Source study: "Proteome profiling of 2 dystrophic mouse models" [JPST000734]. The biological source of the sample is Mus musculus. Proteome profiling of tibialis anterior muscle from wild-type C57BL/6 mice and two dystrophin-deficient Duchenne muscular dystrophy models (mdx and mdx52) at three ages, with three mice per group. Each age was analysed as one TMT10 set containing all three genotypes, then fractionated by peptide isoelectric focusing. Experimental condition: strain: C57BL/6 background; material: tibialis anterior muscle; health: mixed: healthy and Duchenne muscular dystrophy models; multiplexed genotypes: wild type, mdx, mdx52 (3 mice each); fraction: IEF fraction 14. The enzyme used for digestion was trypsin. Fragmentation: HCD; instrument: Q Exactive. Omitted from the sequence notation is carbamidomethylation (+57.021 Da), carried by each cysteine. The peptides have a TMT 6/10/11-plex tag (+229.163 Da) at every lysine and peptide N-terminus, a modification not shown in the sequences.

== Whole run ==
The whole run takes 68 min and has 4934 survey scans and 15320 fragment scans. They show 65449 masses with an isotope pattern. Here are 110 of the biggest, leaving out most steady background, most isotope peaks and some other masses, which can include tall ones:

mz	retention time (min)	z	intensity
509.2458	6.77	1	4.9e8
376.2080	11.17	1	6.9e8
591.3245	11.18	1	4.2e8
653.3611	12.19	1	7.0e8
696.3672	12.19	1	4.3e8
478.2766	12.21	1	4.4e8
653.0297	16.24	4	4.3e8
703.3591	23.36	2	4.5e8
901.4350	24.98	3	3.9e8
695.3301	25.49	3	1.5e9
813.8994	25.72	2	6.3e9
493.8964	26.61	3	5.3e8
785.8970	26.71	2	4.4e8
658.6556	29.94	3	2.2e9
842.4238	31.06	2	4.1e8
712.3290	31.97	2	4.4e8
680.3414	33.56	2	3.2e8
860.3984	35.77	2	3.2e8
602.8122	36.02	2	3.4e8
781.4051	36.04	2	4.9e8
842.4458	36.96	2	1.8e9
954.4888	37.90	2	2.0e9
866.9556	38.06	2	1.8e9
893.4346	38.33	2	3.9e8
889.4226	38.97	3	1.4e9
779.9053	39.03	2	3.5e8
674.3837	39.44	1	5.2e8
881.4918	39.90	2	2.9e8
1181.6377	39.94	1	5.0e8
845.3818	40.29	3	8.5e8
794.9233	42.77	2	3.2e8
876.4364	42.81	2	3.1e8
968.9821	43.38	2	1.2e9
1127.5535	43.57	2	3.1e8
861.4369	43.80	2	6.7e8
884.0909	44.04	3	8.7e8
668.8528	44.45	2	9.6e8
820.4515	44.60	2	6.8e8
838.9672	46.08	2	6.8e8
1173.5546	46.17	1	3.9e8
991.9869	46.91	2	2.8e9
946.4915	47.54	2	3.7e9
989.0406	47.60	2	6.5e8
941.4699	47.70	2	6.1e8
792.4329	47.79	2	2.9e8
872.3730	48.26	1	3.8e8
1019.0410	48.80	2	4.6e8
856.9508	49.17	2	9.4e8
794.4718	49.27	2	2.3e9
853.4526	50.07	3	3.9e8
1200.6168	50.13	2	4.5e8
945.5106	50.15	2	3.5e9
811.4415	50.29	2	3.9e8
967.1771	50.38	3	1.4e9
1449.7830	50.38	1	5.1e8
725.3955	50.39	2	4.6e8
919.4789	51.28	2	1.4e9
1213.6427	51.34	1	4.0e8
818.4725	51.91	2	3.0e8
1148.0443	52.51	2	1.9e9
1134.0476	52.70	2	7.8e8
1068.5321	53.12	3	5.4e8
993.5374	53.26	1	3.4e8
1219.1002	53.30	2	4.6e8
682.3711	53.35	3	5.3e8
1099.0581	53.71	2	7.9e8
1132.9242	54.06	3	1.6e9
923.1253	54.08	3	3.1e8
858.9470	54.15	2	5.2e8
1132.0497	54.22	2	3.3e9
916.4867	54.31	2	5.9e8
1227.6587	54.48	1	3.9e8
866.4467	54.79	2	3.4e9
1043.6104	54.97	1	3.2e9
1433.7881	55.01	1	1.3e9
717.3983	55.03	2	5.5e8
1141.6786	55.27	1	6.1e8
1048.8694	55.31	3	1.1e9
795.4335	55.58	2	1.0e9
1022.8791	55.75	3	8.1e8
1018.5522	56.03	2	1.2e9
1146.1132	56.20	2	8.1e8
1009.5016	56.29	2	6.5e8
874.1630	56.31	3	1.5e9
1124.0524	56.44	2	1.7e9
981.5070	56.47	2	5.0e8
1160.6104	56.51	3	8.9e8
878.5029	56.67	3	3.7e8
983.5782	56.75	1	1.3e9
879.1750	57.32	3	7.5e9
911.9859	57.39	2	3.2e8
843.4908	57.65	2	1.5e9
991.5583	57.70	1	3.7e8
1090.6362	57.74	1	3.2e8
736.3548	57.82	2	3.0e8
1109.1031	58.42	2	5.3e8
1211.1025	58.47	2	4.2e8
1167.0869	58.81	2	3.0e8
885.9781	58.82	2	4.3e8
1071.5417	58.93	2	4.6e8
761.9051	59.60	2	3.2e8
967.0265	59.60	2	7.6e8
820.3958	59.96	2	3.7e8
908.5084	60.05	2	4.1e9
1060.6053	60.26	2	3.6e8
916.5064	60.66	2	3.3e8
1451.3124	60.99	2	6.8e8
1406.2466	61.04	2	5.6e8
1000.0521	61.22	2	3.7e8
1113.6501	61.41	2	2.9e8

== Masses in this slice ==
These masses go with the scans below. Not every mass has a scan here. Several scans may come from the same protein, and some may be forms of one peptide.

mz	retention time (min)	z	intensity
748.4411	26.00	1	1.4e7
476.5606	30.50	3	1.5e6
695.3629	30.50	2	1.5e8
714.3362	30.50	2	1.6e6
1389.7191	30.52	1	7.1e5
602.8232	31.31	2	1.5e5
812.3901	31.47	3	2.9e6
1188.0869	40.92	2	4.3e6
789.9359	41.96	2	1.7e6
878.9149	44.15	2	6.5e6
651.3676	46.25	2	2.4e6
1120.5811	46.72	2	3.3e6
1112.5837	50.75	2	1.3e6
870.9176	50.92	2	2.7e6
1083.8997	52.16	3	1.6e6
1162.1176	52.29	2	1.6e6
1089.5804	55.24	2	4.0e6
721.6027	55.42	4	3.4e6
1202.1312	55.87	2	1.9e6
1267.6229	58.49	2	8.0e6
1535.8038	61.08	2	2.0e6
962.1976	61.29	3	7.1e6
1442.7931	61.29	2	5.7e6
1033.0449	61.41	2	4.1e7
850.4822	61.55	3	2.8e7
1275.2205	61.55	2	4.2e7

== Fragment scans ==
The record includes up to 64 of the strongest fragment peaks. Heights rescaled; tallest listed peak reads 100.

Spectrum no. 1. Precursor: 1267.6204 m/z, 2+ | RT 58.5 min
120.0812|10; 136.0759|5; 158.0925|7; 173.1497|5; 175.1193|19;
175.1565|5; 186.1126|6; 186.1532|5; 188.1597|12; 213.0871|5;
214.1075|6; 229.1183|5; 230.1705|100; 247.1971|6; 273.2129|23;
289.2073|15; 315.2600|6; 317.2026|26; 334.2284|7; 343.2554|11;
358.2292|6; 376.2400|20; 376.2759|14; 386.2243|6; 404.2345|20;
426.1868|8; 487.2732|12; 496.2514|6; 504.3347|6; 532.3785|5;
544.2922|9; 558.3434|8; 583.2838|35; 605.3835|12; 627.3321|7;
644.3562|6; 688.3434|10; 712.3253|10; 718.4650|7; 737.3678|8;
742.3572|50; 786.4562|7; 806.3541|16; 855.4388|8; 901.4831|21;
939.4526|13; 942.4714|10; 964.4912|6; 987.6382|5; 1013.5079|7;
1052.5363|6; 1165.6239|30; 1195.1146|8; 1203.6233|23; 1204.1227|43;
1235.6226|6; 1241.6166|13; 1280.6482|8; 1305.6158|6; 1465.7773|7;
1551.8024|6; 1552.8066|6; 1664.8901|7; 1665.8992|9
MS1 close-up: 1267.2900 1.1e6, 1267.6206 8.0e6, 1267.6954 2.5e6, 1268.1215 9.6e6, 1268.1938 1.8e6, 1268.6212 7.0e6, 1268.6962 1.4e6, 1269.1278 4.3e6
Fragment ions:
175.1193	y1
496.2514	y4
583.2838	y5
712.3253	y6
939.4526	y8
1052.5363	y9
1165.6239	y10
1280.6482	y11
1551.8024	y14
1664.8901	y15
317.2026	b1
404.2345	b2
158.0925	y1-NH3
386.2243	b2-H2O
487.2732	b3-CH4SO
544.2922	b4-CH4SO
806.3541	b6-CH4SO
1305.6158	b11-CH4SO
289.2073	a1
376.2400	a2
1235.6226	prec-CH4SO 2+
120.0812	F immonium
230.1705	cleaved tag
1552.8066	y14 isotope
1665.8992	y15 isotope
Peptide call: SSM[Oxidation]GM[Oxidation]DISAIDLINIESFSSR
Confidence: secure
Other possibilities: n/a
Source protein: Nucleolar protein 56 (Nop56, Q9D6Z1)

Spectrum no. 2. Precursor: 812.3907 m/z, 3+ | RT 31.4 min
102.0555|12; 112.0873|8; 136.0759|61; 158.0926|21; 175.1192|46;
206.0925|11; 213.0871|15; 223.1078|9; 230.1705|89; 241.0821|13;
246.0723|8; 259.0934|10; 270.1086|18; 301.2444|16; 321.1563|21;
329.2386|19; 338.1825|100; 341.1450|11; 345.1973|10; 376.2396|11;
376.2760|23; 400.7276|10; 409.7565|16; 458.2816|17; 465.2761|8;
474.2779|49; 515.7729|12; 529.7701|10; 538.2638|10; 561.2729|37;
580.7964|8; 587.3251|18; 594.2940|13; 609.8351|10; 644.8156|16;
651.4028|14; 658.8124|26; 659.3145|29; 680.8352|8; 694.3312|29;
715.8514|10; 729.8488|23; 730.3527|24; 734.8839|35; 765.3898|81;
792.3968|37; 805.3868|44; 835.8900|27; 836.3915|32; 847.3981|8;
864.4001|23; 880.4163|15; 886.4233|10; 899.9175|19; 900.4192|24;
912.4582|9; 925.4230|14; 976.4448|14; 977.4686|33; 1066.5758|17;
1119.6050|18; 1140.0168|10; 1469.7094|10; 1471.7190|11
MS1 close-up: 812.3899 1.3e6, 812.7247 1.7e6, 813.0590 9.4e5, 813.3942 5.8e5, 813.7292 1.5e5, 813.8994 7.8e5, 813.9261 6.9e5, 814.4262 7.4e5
Fragment ions:
175.1192	y1
338.1825	y2
538.2638	y4
765.3898	y7
880.4163	y8
977.4686	y9
329.2386	b1
458.2816	b2
587.3251	b3
400.7276	b5 2+
529.7701	b7 2+
594.2940	b8 2+
658.8124	b9 2+
694.3312	b10 2+
729.8488	b11 2+
835.8900	b13 2+
864.4001	b14 2+
899.9175	b15 2+
158.0926	y1-NH3
321.1563	y2-NH3
912.4582	b6-NH3
301.2444	a1
213.0871	internal PD
241.0821	internal EE-H2O
259.0934	internal EE
270.1086	internal PDG
341.1450	internal APDG
102.0555	E immonium
112.0873	R-NH3 immonium
136.0759	Y immonium
230.1705	cleaved tag
659.3145	b9 2+ isotope
730.3527	b11 2+ isotope
836.3915	b13 2+ isotope
900.4192	b15 2+ isotope
Peptide call: VEEGREEEEAAPDGAVAEYR
Confidence: secure
Other possibilities: n/a
Source protein: Spliceosome-associated protein CWC27 homolog (Cwc27, Q3TKY6)

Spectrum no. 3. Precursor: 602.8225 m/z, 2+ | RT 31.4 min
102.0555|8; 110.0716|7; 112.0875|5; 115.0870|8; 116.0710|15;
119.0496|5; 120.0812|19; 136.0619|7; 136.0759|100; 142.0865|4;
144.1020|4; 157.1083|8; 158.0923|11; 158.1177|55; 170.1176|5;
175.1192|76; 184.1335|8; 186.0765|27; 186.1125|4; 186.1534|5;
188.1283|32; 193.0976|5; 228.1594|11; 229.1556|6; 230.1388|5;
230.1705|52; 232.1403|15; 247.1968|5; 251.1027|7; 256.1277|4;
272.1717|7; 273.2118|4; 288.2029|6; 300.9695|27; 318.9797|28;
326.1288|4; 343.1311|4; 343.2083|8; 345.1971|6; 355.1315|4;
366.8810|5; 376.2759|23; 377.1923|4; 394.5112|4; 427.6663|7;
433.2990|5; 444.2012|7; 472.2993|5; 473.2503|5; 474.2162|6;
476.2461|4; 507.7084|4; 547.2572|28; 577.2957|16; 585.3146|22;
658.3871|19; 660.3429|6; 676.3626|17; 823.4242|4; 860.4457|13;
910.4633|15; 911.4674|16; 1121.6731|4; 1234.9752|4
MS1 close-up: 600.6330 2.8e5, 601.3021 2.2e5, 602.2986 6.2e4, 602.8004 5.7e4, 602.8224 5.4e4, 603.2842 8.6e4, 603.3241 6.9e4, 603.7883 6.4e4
Fragment ions:
175.1192	y1
288.2029	y2
658.3871	y5
860.4457	y7
345.1971	b1
547.2572	b3
660.3429	b4
157.1083	y1-H2O
158.0923	y1-NH3
102.0555	E immonium
112.0875	R-NH3 immonium
230.1705	cleaved tag
Peptide call: DSDIEQLR
Confidence: secure
Other possibilities: n/a
Source protein: Rho-associated protein kinase 2 (Rock2, P70336)

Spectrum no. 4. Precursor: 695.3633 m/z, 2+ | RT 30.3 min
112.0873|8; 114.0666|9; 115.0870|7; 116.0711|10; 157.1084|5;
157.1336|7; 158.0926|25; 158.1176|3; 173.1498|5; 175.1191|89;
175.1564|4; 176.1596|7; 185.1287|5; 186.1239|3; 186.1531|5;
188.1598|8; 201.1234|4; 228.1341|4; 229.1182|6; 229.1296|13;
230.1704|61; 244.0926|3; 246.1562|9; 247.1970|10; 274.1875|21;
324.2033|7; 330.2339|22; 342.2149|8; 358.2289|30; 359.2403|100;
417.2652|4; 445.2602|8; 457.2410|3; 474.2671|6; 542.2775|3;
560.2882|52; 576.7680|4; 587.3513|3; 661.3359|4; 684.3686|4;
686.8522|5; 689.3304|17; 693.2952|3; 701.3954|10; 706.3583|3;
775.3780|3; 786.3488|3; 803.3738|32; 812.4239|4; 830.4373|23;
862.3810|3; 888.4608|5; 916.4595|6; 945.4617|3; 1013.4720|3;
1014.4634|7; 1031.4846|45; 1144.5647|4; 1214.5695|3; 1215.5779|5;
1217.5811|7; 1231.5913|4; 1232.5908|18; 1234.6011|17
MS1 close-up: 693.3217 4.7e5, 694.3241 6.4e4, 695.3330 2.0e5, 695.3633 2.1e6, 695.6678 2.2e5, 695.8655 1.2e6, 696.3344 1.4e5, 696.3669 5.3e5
Fragment ions:
175.1191	y1
246.1562	y2
359.2403	y3
474.2671	y4
587.3513	y5
701.3954	y6
830.4373	y7
945.4617	y8
358.2289	b1
445.2602	b2
560.2882	b3
689.3304	b4
803.3738	b5
916.4595	b6
1031.4846	b7
1144.5647	b8
157.1084	y1-H2O
158.0926	y1-NH3
229.1296	y2-NH3
342.2149	y3-NH3
457.2410	y4-NH3
684.3686	y6-NH3
812.4239	y7-H2O
542.2775	b3-H2O
786.3488	b5-NH3
1013.4720	b7-H2O
1014.4634	b7-NH3
330.2339	a1
417.2652	a2
661.3359	a4
775.3780	a5
888.4608	a6
686.8522	prec-NH3 2+
157.1336	internal LA-CO
185.1287	internal LA
201.1234	internal LD-CO
228.1341	internal NL
229.1182	internal LD
244.0926	internal EN
112.0873	R-NH3 immonium
230.1704	cleaved tag
Peptide call: QSDENLDLAR
Confidence: secure
Other possibilities: n/a
Source protein: Lon protease homolog, mitochondrial (Lonp1, Q8CGK3)

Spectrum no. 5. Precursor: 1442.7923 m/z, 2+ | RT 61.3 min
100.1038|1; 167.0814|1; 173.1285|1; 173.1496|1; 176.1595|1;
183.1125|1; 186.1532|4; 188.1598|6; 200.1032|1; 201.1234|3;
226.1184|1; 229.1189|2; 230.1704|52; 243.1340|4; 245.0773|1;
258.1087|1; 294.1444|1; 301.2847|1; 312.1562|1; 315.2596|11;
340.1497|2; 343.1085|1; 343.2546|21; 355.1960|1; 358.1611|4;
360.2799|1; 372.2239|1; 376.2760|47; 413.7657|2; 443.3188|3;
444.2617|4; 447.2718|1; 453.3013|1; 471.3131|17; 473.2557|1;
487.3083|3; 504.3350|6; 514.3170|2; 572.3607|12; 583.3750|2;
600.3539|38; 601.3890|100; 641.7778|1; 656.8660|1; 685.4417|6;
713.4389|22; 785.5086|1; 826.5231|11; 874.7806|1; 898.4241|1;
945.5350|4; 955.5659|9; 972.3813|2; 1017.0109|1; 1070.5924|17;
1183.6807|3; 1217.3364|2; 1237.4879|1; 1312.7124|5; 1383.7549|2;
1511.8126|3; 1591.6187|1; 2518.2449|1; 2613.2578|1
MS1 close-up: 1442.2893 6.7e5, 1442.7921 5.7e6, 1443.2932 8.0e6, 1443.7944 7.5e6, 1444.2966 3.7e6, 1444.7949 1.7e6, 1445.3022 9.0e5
Fragment ions:
376.2760	y1
504.3350	y2
601.3890	y3
785.5086	y5
945.5350	y6
343.2546	b1
471.3131	b2
600.3539	b3
713.4389	b4
826.5231	b5
955.5659	b6
1070.5924	b7
1183.6807	b8
1312.7124	b9
1383.7549	b10
1511.8126	b11
487.3083	y2-NH3
583.3750	y3-H2O
453.3013	b2-H2O
315.2596	a1
443.3188	a2
572.3607	a3
685.4417	a4
173.1285	internal VT-CO
183.1125	internal VT-H2O
200.1032	internal AQ
201.1234	internal VT
226.1184	internal PQ
229.1189	internal DL
243.1340	internal EI
245.0773	internal ED
258.1087	internal QE
340.1497	internal IED-H2O
358.1611	internal IED
230.1704	cleaved tag
Peptide call: IQEIIEDLEAQVTVECAIPQK
Confidence: secure
Other possibilities: n/a
Source protein: Vigilin (Hdlbp, Q8VDJ3)

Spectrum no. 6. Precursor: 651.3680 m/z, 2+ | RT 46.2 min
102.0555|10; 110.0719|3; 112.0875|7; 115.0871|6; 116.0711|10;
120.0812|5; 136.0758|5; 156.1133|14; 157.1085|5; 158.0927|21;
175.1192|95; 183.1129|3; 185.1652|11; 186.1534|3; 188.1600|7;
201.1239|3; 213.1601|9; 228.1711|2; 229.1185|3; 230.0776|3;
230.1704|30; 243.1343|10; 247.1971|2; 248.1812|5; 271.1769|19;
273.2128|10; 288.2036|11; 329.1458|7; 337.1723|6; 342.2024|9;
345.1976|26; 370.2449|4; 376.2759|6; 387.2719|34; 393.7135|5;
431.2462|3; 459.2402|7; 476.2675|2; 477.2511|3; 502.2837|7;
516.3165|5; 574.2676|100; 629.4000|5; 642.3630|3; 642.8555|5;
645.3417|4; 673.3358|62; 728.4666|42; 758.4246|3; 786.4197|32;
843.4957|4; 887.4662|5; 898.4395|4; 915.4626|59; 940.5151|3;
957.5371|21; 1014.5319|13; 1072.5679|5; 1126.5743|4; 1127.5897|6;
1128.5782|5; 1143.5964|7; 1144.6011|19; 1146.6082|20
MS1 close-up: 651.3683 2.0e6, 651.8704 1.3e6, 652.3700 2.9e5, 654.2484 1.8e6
Fragment ions:
175.1192	y1
288.2036	y2
387.2719	y3
516.3165	y4
629.4000	y5
728.4666	y6
843.4957	y7
957.5371	y8
345.1976	b1
459.2402	b2
574.2676	b3
673.3358	b4
786.4197	b5
915.4626	b6
1014.5319	b7
157.1085	y1-H2O
158.0927	y1-NH3
271.1769	y2-NH3
370.2449	y3-NH3
940.5151	y8-NH3
898.4395	b6-NH3
431.2462	a2
645.3417	a4
758.4246	a5
887.4662	a6
642.3630	prec-H2O 2+
642.8555	prec-NH3 2+
185.1652	internal VI-CO
201.1239	internal EV-CO
213.1601	internal VI
229.1185	internal EV
230.0776	internal ND
243.1343	internal IE
329.1458	internal NDV
342.2024	internal VIE
102.0555	E immonium
112.0875	R-NH3 immonium
230.1704	cleaved tag
Peptide call: DNDVIEVLR
Confidence: secure
Other possibilities: n/a
Source protein: Bis(monoacylglycero)phosphate synthase CLN5 (Cln5, Q3UMW8)

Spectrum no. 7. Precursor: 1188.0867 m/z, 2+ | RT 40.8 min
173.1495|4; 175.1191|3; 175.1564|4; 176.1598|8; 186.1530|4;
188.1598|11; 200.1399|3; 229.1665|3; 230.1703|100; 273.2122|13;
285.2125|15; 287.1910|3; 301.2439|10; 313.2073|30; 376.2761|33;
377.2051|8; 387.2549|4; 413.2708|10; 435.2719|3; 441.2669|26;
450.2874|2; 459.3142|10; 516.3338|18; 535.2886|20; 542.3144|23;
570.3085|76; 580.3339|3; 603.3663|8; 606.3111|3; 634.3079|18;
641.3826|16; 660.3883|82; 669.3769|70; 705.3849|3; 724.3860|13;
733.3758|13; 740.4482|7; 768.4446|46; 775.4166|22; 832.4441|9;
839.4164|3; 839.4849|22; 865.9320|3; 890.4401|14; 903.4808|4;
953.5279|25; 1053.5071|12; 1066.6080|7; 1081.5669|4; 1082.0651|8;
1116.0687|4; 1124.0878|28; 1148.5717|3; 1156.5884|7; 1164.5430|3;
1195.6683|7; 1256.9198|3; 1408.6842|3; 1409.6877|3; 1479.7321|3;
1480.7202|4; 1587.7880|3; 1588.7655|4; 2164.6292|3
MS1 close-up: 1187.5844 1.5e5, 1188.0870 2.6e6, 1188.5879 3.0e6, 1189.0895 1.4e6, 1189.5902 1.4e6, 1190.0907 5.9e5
Fragment ions:
376.2761	y1
580.3339	y3
724.3860	y5
839.4164	y6
377.2051	b1
634.3079	b3
733.3758	b4
832.4441	b5
903.4808	b6
459.3142	y2-CH4SO
516.3338	y3-CH4SO
603.3663	y4-CH4SO
660.3883	y5-CH4SO
775.4166	y6-CH4SO
890.4401	y7-CH4SO
1053.5071	y8-CH4SO
1408.6842	y11-CH4SO
1479.7321	y12-CH4SO
441.2669	b2-CH4SO
570.3085	b3-CH4SO
669.3769	b4-CH4SO
768.4446	b5-CH4SO
839.4849	b6-CH4SO
953.5279	b7-CH4SO
1066.6080	b8-CH4SO
1587.7880	b12-CH4SO
606.3111	a3
705.3849	a4
230.1703	cleaved tag
1409.6877	y11-CH4SO isotope
Peptide call: M[Oxidation]QEVVANLQYDDGSGM[Oxidation]K
Confidence: probable
Other possibilities: n/a
Source protein: DNA damage-binding protein 1 (Ddb1, Q3U1J4)

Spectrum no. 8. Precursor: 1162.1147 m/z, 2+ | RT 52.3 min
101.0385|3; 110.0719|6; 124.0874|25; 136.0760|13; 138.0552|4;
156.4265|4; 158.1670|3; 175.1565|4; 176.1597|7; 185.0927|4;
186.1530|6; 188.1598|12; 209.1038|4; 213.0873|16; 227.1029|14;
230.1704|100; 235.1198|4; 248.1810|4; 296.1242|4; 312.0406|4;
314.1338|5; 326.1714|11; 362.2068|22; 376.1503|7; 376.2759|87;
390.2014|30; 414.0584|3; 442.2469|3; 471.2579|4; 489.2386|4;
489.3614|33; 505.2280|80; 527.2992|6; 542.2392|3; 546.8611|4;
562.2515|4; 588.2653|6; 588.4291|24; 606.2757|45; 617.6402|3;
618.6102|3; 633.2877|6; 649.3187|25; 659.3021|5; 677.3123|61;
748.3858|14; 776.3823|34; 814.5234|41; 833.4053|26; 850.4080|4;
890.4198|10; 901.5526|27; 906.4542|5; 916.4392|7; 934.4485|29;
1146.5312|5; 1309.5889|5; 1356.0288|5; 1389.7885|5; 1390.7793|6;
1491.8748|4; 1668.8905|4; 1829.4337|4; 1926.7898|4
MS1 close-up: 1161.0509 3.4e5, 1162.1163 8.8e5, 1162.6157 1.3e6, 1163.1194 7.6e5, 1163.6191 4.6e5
Fragment ions:
376.2759	y1
489.3614	y2
588.4291	y3
814.5234	y5
901.5526	y6
1389.7885	y10
390.2014	b1
505.2280	b2
606.2757	b3
677.3123	b4
776.3823	b5
833.4053	b6
934.4485	b7
1146.5312	b9
1309.5889	b10
588.2653	b3-H2O
659.3021	b4-H2O
916.4392	b7-H2O
362.2068	a1
649.3187	a4
748.3858	a5
906.4542	a7
185.0927	internal SP
213.0873	internal PD
227.1029	internal PE
296.1242	internal TPD-H2O
314.1338	internal TPD
326.1714	internal PEV
376.1503	internal PDY
489.2386	internal PDYI
136.0760	Y immonium
230.1704	cleaved tag
Peptide call: CDTAVGTPDYISPEVLK
Confidence: secure
Other possibilities: n/a
Source protein: Rho-associated protein kinase 2 (Rock2, P70336) (or a close relative)

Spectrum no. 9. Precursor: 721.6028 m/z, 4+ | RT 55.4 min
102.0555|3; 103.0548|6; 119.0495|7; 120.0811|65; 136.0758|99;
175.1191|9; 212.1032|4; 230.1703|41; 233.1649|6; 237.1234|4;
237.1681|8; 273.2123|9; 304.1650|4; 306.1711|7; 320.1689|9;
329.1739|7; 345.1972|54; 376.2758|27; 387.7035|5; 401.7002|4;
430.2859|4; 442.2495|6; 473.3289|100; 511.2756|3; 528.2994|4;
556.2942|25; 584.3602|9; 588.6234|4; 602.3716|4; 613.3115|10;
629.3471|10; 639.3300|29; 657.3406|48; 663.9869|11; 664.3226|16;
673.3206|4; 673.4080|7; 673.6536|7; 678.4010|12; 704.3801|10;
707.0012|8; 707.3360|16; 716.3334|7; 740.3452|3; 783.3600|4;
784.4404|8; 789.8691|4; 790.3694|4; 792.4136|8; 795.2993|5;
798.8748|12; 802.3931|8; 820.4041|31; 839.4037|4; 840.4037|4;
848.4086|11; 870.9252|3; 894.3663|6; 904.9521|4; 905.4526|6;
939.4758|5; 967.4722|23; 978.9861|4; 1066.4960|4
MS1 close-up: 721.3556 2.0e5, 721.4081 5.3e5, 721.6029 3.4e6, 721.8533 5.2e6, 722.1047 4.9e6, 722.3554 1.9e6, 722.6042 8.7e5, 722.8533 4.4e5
Fragment ions:
376.2758	y1
473.3289	y2
237.1681	y2 2+
602.3716	y3
673.4080	y4
840.4037	y5
1066.4960	y7
345.1972	b1
442.2495	b2
556.2942	b3
657.3406	b4
820.4041	b5
967.4722	b6
584.3602	y3-H2O
639.3300	b4-H2O
802.3931	b5-H2O
528.2994	a3
629.3471	a4
792.4136	a5
939.4758	a6
212.1032	internal PN
102.0555	E immonium
120.0811	F immonium
136.0758	Y immonium
230.1703	cleaved tag
Peptide call: DPNTYFIVGTAM[Oxidation]VYPEEAEPK, carrying a calcium ion in place of two protons (+37.947 Da) at an undetermined site
Confidence: probable
Other possibilities: n/a
Source protein: DNA damage-binding protein 1 (Ddb1, Q3U1J4)

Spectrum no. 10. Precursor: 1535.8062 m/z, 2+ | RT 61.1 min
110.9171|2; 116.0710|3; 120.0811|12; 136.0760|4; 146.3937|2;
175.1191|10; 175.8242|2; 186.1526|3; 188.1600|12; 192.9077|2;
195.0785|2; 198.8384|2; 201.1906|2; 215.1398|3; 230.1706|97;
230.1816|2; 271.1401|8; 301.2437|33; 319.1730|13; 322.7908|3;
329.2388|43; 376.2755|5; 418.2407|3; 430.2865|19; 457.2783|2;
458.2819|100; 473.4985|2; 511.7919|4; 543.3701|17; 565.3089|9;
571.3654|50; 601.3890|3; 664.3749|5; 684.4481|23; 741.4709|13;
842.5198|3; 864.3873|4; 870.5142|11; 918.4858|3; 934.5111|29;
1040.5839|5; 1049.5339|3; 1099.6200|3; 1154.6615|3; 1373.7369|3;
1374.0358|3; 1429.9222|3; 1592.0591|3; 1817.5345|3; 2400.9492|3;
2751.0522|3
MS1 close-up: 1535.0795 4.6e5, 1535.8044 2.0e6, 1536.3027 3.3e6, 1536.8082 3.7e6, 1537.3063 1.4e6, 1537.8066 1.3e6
Fragment ions:
175.1191	y1
319.1730	y3
418.2407	y4
565.3089	y5
664.3749	y6
934.5111	y9
1049.5339	y10
329.2388	b1
458.2819	b2
571.3654	b3
684.4481	b4
741.4709	b5
870.5142	b6
1040.5839	b8-H2O
301.2437	a1
430.2865	a2
543.3701	a3
842.5198	a6
215.1398	internal LT
271.1401	internal NGV
120.0811	F immonium
136.0760	Y immonium
230.1706	cleaved tag
Peptide call: VELLGETSIAECLTYLDNGVVFVGSR
Confidence: secure
Other possibilities: n/a
Source protein: DNA damage-binding protein 1 (Ddb1, Q3U1J4)

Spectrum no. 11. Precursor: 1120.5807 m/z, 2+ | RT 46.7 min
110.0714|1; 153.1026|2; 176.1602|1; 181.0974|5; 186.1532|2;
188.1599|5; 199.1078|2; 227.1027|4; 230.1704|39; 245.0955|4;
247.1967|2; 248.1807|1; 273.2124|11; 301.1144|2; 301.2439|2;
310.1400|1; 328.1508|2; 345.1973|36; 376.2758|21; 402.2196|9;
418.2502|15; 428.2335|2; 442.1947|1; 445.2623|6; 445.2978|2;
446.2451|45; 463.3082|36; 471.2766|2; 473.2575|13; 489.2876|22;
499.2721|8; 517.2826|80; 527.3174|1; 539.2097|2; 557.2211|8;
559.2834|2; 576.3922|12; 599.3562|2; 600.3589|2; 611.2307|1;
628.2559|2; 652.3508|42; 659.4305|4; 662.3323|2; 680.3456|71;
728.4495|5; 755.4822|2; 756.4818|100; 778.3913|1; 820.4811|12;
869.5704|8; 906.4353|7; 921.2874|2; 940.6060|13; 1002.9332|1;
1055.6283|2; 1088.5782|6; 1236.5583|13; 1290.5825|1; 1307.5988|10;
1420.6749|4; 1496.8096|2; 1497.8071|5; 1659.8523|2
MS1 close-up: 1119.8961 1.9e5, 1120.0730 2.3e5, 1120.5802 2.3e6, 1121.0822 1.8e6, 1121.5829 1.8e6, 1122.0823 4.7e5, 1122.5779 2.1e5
Fragment ions:
376.2758	y1
463.3082	y2
576.3922	y3
820.4811	y5
345.1973	b1
446.2451	b2
517.2826	b3
680.3456	b4
906.4353	b6
1236.5583	b9
1307.5988	b10
1420.6749	b11
445.2978	y2-H2O
659.4305	y4-CH4SO
756.4818	y5-CH4SO
869.5704	y6-CH4SO
940.6060	y7-CH4SO
1055.6283	y8-CH4SO
1496.8096	y12-CH4SO
428.2335	b2-H2O
499.2721	b3-H2O
662.3323	b4-H2O
418.2502	a2
489.2876	a3
652.3508	a4
1088.5782	prec-CH4SO 2+
199.1078	internal PE-CO
227.1027	internal PE
245.0955	internal PM[Oxidation]
301.1144	internal NDA
310.1400	internal PET-H2O
328.1508	internal PET
442.1947	internal PETN
557.2211	internal PETND
628.2559	internal PETNDA
230.1704	cleaved tag
Peptide call: DTAYPETNDAIPM[Oxidation]ISK
Confidence: secure
Other possibilities: n/a
Source protein: Structural maintenance of chromosomes protein 3 (Smc3, Q9CW03)

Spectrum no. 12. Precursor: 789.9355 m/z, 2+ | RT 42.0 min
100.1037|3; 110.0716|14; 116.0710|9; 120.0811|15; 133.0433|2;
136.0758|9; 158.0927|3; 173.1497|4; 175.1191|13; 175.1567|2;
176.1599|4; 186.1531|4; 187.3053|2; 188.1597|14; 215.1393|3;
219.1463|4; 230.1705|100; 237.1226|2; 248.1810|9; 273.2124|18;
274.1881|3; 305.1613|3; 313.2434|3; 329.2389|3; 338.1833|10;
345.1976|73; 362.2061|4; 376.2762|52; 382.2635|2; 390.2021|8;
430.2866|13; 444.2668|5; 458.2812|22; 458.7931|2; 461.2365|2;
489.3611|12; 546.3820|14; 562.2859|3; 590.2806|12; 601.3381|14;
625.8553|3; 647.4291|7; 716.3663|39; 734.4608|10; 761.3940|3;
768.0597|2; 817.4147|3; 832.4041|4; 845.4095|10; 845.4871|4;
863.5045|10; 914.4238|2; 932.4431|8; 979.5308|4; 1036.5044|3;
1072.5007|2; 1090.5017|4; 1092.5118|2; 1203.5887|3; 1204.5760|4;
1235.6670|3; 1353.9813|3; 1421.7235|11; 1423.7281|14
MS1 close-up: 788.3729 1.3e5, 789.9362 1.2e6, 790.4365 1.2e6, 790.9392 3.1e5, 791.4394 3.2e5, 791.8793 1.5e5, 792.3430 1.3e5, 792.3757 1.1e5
Fragment ions:
376.2762	y1
489.3611	y2
546.3820	y3
647.4291	y4
734.4608	y5
863.5045	y6
345.1976	b1
458.2812	b2
601.3381	b3
716.3663	b4
845.4095	b5
932.4431	b6
1090.5017	b8
1203.5887	b9
845.4871	y6-H2O
914.4238	b6-H2O
1072.5007	b8-H2O
430.2866	a2
817.4147	a5
230.1705	cleaved tag
Peptide call: DIE[Methyl]DESTGLK
Confidence: probable
Other possibilities: n/a
Source protein: Leukocyte elastase inhibitor A (Serpinb1a, Q9D154) (or a close relative)

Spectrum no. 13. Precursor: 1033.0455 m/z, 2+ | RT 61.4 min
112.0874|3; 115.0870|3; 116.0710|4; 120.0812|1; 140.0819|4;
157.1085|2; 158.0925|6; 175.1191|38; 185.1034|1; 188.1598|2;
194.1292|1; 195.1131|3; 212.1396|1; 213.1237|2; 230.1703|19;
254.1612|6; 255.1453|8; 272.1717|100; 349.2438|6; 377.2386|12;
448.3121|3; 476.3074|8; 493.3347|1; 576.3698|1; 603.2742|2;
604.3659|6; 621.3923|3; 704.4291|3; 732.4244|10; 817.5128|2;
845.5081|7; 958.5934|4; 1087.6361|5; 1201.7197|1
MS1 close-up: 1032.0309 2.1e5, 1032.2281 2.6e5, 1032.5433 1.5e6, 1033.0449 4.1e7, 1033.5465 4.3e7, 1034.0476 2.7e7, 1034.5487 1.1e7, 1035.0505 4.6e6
Fragment ions:
175.1191	y1
272.1717	y2
603.2742	y5
377.2386	b1
476.3074	b2
604.3659	b3
732.4244	b4
845.5081	b5
958.5934	b6
1087.6361	b7
157.1085	y1-H2O
158.0925	y1-NH3
254.1612	y2-H2O
255.1453	y2-NH3
349.2438	a1
448.3121	a2
576.3698	a3
704.4291	a4
817.5128	a5
112.0874	R-NH3 immonium
120.0812	F immonium
230.1703	cleaved tag
Peptide call: FVQQLLELFDSEDPR
Confidence: secure
Other possibilities: n/a
Source protein: Serine/threonine-protein phosphatase 2A 56 kDa regulatory subunit alpha isoform (Ppp2r5a, Q6PD03)

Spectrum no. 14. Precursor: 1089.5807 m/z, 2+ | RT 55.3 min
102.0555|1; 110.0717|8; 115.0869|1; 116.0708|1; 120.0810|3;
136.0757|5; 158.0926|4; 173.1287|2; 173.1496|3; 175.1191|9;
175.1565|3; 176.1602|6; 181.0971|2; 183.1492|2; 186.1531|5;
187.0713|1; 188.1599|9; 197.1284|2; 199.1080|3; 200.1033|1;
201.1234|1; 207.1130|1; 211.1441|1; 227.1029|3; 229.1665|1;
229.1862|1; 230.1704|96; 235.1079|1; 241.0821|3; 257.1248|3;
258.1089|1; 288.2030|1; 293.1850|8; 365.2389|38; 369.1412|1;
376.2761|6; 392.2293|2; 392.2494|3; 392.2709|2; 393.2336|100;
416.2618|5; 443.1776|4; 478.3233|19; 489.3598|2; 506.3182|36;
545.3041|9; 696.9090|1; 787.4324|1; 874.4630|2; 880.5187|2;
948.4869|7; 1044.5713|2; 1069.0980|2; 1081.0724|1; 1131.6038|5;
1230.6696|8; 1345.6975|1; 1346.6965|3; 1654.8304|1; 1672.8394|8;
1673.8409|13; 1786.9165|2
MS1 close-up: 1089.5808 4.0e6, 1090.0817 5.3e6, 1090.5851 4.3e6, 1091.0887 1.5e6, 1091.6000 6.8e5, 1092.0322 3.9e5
Fragment ions:
175.1191	y1
288.2030	y2
416.2618	y3
545.3041	y4
787.4324	y6
874.4630	y7
1044.5713	y9
1131.6038	y10
1230.6696	y11
1345.6975	y12
1672.8394	y15
393.2336	b1
506.3182	b2
948.4869	b6
158.0926	y1-NH3
1654.8304	y15-H2O
365.2389	a1
478.3233	a2
1081.0724	prec-NH3 2+
173.1287	internal LS-CO
181.0971	internal PT-H2O
183.1492	internal IP-CO
199.1080	internal PT
201.1234	internal LS
211.1441	internal IP
258.1089	internal EQ
443.1776	internal PTED
102.0555	E immonium
136.0757	Y immonium
230.1704	cleaved tag
1673.8409	y15 isotope
Peptide call: YIPTEDVSGLSLEEQLR
Confidence: secure
Other possibilities: n/a
Source protein: Baculoviral IAP repeat-containing protein 2 (Birc2, Q62210)

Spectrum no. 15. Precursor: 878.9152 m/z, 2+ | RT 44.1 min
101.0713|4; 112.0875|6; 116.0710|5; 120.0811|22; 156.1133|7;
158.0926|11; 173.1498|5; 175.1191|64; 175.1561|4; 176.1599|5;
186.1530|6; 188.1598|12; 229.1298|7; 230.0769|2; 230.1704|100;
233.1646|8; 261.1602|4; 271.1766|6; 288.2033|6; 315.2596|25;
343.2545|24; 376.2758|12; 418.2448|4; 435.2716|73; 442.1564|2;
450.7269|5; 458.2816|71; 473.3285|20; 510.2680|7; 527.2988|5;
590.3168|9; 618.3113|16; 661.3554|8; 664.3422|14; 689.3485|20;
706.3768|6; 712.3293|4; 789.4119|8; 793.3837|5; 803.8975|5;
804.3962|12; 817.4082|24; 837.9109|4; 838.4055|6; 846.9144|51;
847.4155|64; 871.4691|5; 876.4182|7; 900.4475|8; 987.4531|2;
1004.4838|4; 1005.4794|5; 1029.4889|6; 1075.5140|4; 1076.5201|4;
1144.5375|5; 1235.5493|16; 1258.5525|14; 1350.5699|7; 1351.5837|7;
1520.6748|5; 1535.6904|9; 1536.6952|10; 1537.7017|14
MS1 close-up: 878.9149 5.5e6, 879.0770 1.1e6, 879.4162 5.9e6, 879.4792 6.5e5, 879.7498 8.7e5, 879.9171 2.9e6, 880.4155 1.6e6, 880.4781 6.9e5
Fragment ions:
175.1191	y1
288.2033	y2
435.2716	y3
664.3422	y5
793.3837	y6
343.2545	b1
458.2816	b2
618.3113	b3
689.3485	b4
817.4082	b5
158.0926	y1-NH3
271.1766	y2-NH3
418.2448	y3-NH3
876.4182	y7-CH4SO
1004.4838	y8-CH4SO
1075.5140	y9-CH4SO
1235.5493	y10-CH4SO
1350.5699	y11-CH4SO
900.4475	b6-CH4SO
1029.4889	b7-CH4SO
1258.5525	b9-CH4SO
315.2596	a1
590.3168	a3
661.3554	a4
789.4119	a5
846.9144	prec-CH4SO 2+
230.0769	internal ND
233.1646	internal FL-CO
261.1602	internal FL
101.0713	Q immonium
112.0875	R-NH3 immonium
120.0811	F immonium
230.1704	cleaved tag
847.4155	prec-CH4SO 2+ isotope
1005.4794	y8-CH4SO isotope
1076.5201	y9-CH4SO isotope
1351.5837	y11-CH4SO isotope
Peptide call: LDCAQM[Oxidation]ENDFLR
Confidence: secure
Other possibilities: n/a
Source protein: Myosin XVIIIb (Myo18b, E9PV66)

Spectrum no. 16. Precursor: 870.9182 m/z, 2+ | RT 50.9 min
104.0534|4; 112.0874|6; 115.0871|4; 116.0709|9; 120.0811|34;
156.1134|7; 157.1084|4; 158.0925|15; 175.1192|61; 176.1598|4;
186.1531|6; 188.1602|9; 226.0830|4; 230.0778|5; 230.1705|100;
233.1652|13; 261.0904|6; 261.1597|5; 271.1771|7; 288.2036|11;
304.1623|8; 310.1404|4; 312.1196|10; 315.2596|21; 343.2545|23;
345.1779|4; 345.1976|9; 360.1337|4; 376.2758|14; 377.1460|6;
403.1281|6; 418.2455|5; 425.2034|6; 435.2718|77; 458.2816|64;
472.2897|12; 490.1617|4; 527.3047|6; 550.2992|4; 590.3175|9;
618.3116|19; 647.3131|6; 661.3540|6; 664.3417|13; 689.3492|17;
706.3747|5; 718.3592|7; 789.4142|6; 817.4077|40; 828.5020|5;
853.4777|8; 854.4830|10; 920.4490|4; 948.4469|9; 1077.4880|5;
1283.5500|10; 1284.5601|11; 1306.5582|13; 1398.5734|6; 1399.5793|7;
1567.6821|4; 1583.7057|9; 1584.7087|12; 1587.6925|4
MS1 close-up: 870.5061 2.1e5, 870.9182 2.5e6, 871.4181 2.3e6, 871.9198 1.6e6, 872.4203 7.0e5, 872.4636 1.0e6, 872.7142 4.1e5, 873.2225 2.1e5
Against scan 15, this peptide measures about 15.99 Da lighter. Shared peaks include scan 15's b2, b3, b4, b5, y1, y2, y3 and y5.
Fragment ions:
175.1192	y1
288.2036	y2
435.2718	y3
550.2992	y4
664.3417	y5
1283.5500	y10
1398.5734	y11
343.2545	b1
458.2816	b2
618.3116	b3
689.3492	b4
817.4077	b5
948.4469	b6
1077.4880	b7
1306.5582	b9
157.1084	y1-H2O
158.0925	y1-NH3
271.1771	y2-NH3
418.2455	y3-NH3
647.3131	y5-NH3
315.2596	a1
590.3175	a3
661.3540	a4
789.4142	a5
920.4490	a6
230.0778	internal ND
233.1652	internal FL-CO
261.0904	internal ME
261.1597	internal FL
360.1337	internal CAQ
377.1460	internal NDF
490.1617	internal MEND
104.0534	M immonium
112.0874	R-NH3 immonium
120.0811	F immonium
230.1705	cleaved tag
1284.5601	y10 isotope
1399.5793	y11 isotope
Peptide call: LDCAQMENDFLR
Confidence: secure
Other possibilities: n/a
Source protein: Myosin XVIIIb (Myo18b, E9PV66)

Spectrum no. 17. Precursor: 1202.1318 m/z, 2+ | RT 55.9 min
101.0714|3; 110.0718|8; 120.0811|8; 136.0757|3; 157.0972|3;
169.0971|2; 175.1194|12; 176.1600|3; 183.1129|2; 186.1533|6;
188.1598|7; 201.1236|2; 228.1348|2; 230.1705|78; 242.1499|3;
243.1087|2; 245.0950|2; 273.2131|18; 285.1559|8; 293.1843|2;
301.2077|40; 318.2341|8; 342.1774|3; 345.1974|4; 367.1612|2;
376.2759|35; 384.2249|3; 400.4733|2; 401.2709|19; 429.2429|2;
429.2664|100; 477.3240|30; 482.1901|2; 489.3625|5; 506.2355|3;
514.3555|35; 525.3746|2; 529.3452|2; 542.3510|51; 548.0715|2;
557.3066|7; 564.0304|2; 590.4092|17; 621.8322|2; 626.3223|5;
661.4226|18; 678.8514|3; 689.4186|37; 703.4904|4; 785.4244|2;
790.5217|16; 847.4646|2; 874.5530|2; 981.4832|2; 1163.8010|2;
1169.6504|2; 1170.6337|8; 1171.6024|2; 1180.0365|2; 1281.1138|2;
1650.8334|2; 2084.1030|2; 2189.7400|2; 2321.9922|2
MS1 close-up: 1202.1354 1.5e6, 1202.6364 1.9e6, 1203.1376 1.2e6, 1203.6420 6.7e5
Fragment ions:
376.2759	y1
477.3240	y2
590.4092	y3
703.4904	y4
790.5217	y5
301.2077	b1
429.2664	b2
542.3510	b3
689.4186	b4
1650.8334	y13-CH4SO
273.2131	a1
401.2709	a2
514.3555	a3
661.4226	a4
183.1129	internal SL-H2O
201.1236	internal SL
242.1499	internal QI
245.0950	internal PM[Oxidation]
101.0714	Q immonium
120.0811	F immonium
136.0757	Y immonium
230.1705	cleaved tag
Peptide call: AQIFPM[Oxidation]ADDYTDSLITK
Confidence: secure
Other possibilities: n/a
Source protein: 5-aminolevulinate synthase, non-specific, mitochondrial (Alas1, Q8VC19)

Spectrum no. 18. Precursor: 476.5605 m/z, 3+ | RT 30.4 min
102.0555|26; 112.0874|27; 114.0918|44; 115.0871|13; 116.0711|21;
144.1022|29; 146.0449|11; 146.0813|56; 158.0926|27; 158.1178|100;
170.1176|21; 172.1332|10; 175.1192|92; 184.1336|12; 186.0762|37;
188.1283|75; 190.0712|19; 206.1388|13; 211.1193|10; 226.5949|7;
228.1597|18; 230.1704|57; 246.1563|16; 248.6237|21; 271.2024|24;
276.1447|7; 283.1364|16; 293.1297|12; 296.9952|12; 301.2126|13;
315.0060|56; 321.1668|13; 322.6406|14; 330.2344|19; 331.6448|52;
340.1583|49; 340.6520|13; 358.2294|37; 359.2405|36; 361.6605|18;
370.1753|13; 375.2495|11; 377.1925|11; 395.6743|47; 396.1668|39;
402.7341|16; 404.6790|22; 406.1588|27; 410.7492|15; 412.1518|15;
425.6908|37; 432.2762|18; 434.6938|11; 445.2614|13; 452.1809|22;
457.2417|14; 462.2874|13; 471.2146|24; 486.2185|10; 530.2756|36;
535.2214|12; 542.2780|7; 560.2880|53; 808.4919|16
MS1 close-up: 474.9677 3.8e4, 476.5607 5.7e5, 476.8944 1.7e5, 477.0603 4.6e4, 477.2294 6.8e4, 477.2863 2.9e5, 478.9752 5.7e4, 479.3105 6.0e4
Against scan 4, this peptide measures about 37.95 Da heavier. Shared peaks include that scan's b1, b2, b3, y1, y2 and y3.
Fragment ions:
175.1192	y1
246.1563	y2
359.2405	y3
370.1753	y6 2+
434.6938	y7 2+
358.2294	b1
445.2614	b2
560.2880	b3
158.0926	y1-NH3
361.6605	y6-NH3 2+
425.6908	y7-H2O 2+
542.2780	b3-H2O
330.2344	a1
102.0555	E immonium
112.0874	R-NH3 immonium
230.1704	cleaved tag
Peptide call: QSDENLDLAR + a calcium ion in place of two protons (+37.947 Da) (site open)
Confidence: probable
Other possibilities: n/a
Source protein: Lon protease homolog, mitochondrial (Lonp1, Q8CGK3)

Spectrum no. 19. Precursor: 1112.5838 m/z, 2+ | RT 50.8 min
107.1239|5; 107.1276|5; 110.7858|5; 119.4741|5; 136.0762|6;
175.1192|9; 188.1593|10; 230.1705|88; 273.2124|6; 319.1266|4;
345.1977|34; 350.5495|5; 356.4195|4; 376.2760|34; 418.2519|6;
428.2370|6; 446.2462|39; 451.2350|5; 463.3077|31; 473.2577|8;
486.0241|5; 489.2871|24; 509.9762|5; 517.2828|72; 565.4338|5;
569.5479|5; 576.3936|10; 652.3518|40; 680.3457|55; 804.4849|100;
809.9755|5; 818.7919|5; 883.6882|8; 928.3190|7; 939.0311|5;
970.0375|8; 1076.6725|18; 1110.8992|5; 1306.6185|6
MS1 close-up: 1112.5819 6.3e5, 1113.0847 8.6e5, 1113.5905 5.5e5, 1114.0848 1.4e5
Against scan 11, the neutral mass is about 15.99 Da lighter. Recurring here: that scan's b1, b2, b3, b4, y1, y2 and y3. Moved by the same mass: scan 11's y5 to 804.4849.
Fragment ions:
376.2760	y1
463.3077	y2
576.3936	y3
804.4849	y5
345.1977	b1
446.2462	b2
517.2828	b3
680.3457	b4
428.2370	b2-H2O
418.2519	a2
489.2871	a3
652.3518	a4
136.0762	Y immonium
230.1705	cleaved tag
Peptide call: DTAYPETNDAIPMISK
Confidence: secure
Other possibilities: n/a
Source protein: Structural maintenance of chromosomes protein 3 (Smc3, Q9CW03)

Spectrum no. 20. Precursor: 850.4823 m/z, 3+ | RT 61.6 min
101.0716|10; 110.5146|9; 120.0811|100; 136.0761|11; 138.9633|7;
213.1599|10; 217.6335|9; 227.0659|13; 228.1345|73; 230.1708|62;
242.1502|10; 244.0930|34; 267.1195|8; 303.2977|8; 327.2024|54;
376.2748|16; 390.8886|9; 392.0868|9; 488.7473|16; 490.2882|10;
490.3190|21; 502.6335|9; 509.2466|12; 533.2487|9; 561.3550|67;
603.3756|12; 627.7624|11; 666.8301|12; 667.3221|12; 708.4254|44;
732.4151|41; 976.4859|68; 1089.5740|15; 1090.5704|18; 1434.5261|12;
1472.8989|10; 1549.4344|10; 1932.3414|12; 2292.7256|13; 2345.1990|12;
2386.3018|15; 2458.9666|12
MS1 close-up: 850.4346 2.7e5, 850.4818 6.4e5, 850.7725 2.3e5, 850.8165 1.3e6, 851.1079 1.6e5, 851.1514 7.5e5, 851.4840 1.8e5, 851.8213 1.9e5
Fragment ions:
376.2748	y1
490.3190	y2
561.3550	y3
708.4254	y4
490.2882	b2
603.3756	b3
732.4151	b4
976.4859	b6
1089.5740	b7
213.1599	internal VL
242.1502	internal LQ
244.0930	internal QD
101.0716	Q immonium
120.0811	F immonium
230.1708	cleaved tag
1090.5704	b7 isotope
Peptide call: M[Oxidation]LLEDELQDAVLLLFANK
Confidence: secure
Other possibilities: n/a
Source protein: ADP-ribosylation factor 4 (Arf4, P61750)

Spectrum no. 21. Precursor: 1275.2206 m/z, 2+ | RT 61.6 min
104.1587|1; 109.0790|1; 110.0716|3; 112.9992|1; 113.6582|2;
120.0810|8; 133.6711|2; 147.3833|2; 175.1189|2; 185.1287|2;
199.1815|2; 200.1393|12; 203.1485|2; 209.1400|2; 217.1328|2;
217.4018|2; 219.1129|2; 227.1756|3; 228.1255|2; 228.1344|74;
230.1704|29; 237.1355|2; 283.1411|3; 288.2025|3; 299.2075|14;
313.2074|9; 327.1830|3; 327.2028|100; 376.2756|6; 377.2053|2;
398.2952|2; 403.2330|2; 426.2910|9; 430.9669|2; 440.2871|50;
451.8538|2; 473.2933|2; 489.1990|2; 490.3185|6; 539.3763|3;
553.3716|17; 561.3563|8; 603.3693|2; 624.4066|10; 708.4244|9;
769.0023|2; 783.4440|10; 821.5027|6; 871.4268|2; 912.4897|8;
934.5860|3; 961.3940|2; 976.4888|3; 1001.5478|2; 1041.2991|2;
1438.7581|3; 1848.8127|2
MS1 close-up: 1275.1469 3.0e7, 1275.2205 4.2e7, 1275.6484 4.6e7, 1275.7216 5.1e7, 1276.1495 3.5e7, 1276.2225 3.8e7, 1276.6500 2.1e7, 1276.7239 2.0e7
Same neutral mass as scan 20, at another charge and at about the same time. The peaks in common include that scan's b3, b6, y1, y2, y3 and y4.
Fragment ions:
376.2756	y1
490.3185	y2
561.3563	y3
708.4244	y4
821.5027	y5
934.5860	y6
377.2053	b1
603.3693	b3
976.4888	b6
473.2933	y2-NH3
426.2910	b2-CH4SO
539.3763	b3-CH4SO
783.4440	b5-CH4SO
912.4897	b6-CH4SO
1438.7581	b11-CH4SO
120.0810	F immonium
230.1704	cleaved tag
Peptide call: M[Oxidation]LLEDELQDAVLLLFANK
Confidence: probable
Other possibilities: n/a
Source protein: ADP-ribosylation factor 4 (Arf4, P61750)

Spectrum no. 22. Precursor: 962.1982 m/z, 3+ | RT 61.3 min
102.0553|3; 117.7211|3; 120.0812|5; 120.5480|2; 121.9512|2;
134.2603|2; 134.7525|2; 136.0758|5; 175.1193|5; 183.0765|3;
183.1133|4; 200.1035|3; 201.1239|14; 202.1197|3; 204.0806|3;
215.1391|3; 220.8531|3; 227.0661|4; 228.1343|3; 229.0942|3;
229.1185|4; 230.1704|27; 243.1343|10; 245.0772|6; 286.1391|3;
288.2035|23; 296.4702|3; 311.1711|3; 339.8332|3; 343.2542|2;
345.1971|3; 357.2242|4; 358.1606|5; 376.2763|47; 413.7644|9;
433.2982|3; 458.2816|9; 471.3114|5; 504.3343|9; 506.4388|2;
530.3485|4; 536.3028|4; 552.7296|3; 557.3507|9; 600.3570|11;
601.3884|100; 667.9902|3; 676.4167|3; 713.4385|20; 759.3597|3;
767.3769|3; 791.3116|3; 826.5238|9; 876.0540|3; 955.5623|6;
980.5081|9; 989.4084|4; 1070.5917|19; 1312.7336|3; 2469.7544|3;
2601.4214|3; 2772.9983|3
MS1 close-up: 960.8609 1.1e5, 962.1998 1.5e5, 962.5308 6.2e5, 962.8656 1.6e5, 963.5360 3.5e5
The same neutral mass as scan 5, in a different charge state and at about the same time. The peaks in common include that scan's b3, b4, b5, b6, b7, y1, y2 and y3.
Fragment ions:
376.2763	y1
504.3343	y2
601.3884	y3
343.2542	b1
471.3114	b2
600.3570	b3
713.4385	b4
826.5238	b5
955.5623	b6
1070.5917	b7
183.1133	internal VT-H2O
200.1035	internal AQ
201.1239	internal VT
215.1391	internal EI-CO
227.0661	internal ED-H2O
228.1343	internal QV
229.1185	internal DL
243.1343	internal EI
245.0772	internal ED
358.1606	internal IED
102.0553	E immonium
230.1704	cleaved tag
Peptide call: IQEIIEDLEAQVTVECAIPQK
Confidence: secure
Other possibilities: n/a
Source protein: Vigilin (Hdlbp, Q8VDJ3)

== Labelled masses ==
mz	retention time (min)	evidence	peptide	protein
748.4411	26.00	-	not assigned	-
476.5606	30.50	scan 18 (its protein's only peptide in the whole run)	QSDENLDLAR plus a calcium ion in place of two protons (+37.947 Da), site not determined	Lonp1 (rests on one peptide)
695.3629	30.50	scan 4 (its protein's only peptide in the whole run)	QSDENLDLAR	Lonp1 (rests on one peptide)
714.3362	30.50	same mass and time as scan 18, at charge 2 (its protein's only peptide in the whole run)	QSDENLDLAR with a calcium ion in place of two protons (+37.947 Da); the site is not settled	Lonp1 (rests on one peptide)
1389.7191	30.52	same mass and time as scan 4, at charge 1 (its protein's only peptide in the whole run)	QSDENLDLAR	Lonp1 (rests on one peptide)
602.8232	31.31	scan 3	DSDIEQLR	Rock2
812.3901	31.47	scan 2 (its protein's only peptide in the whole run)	VEEGREEEEAAPDGAVAEYR	Cwc27 (rests on one peptide)
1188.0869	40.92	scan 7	M[Oxidation]QEVVANLQYDDGSGM[Oxidation]K	Ddb1
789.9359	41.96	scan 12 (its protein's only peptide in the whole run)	DIE[Methyl]DESTGLK	Serpinb1a (or a close relative) (rests on one peptide)
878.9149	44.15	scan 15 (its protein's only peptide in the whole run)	LDCAQM[Oxidation]ENDFLR	Myo18b (rests on one peptide)
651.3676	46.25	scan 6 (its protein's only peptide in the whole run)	DNDVIEVLR	Cln5 (rests on one peptide)
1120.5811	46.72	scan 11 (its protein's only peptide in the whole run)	DTAYPETNDAIPM[Oxidation]ISK	Smc3 (rests on one peptide)
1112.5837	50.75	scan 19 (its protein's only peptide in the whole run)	DTAYPETNDAIPMISK	Smc3 (rests on one peptide)
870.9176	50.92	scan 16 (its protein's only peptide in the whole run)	LDCAQMENDFLR	Myo18b (rests on one peptide)
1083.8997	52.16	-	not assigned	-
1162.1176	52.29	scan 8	CDTAVGTPDYISPEVLK	Rock2 (or a close relative)
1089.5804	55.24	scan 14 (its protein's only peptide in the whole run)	YIPTEDVSGLSLEEQLR	Birc2 (rests on one peptide)
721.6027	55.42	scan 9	DPNTYFIVGTAM[Oxidation]VYPEEAEPK plus a calcium ion in place of two protons (+37.947 Da), site not determined	Ddb1
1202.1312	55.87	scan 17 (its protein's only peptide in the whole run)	AQIFPM[Oxidation]ADDYTDSLITK	Alas1 (rests on one peptide)
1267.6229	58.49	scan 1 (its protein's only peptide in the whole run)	SSM[Oxidation]GM[Oxidation]DISAIDLINIESFSSR	Nop56 (rests on one peptide)
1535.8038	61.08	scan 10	VELLGETSIAECLTYLDNGVVFVGSR	Ddb1
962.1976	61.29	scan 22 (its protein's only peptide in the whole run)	IQEIIEDLEAQVTVECAIPQK	Hdlbp (rests on one peptide)
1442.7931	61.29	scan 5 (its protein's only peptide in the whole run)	IQEIIEDLEAQVTVECAIPQK	Hdlbp (rests on one peptide)
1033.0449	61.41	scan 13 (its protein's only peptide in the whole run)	FVQQLLELFDSEDPR	Ppp2r5a (rests on one peptide)
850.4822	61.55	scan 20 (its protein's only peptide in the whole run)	M[Oxidation]LLEDELQDAVLLLFANK	Arf4 (rests on one peptide)
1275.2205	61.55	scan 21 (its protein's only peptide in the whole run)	M[Oxidation]LLEDELQDAVLLLFANK	Arf4 (rests on one peptide)

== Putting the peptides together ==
- Scans 3 and 8: 2 peptides of Rho-associated protein kinase 2 (Rock2, P70336). These scans cover residues 247-263 and 1113-1120 of its 1388 residues. 1 of the peptides could also come from a close relative.
- Scans 7, 9 and 10: 3 peptides of DNA damage-binding protein 1 (Ddb1, Q3U1J4). These scans cover residues 302-327, 824-844 and 1105-1121 of its 1140 residues.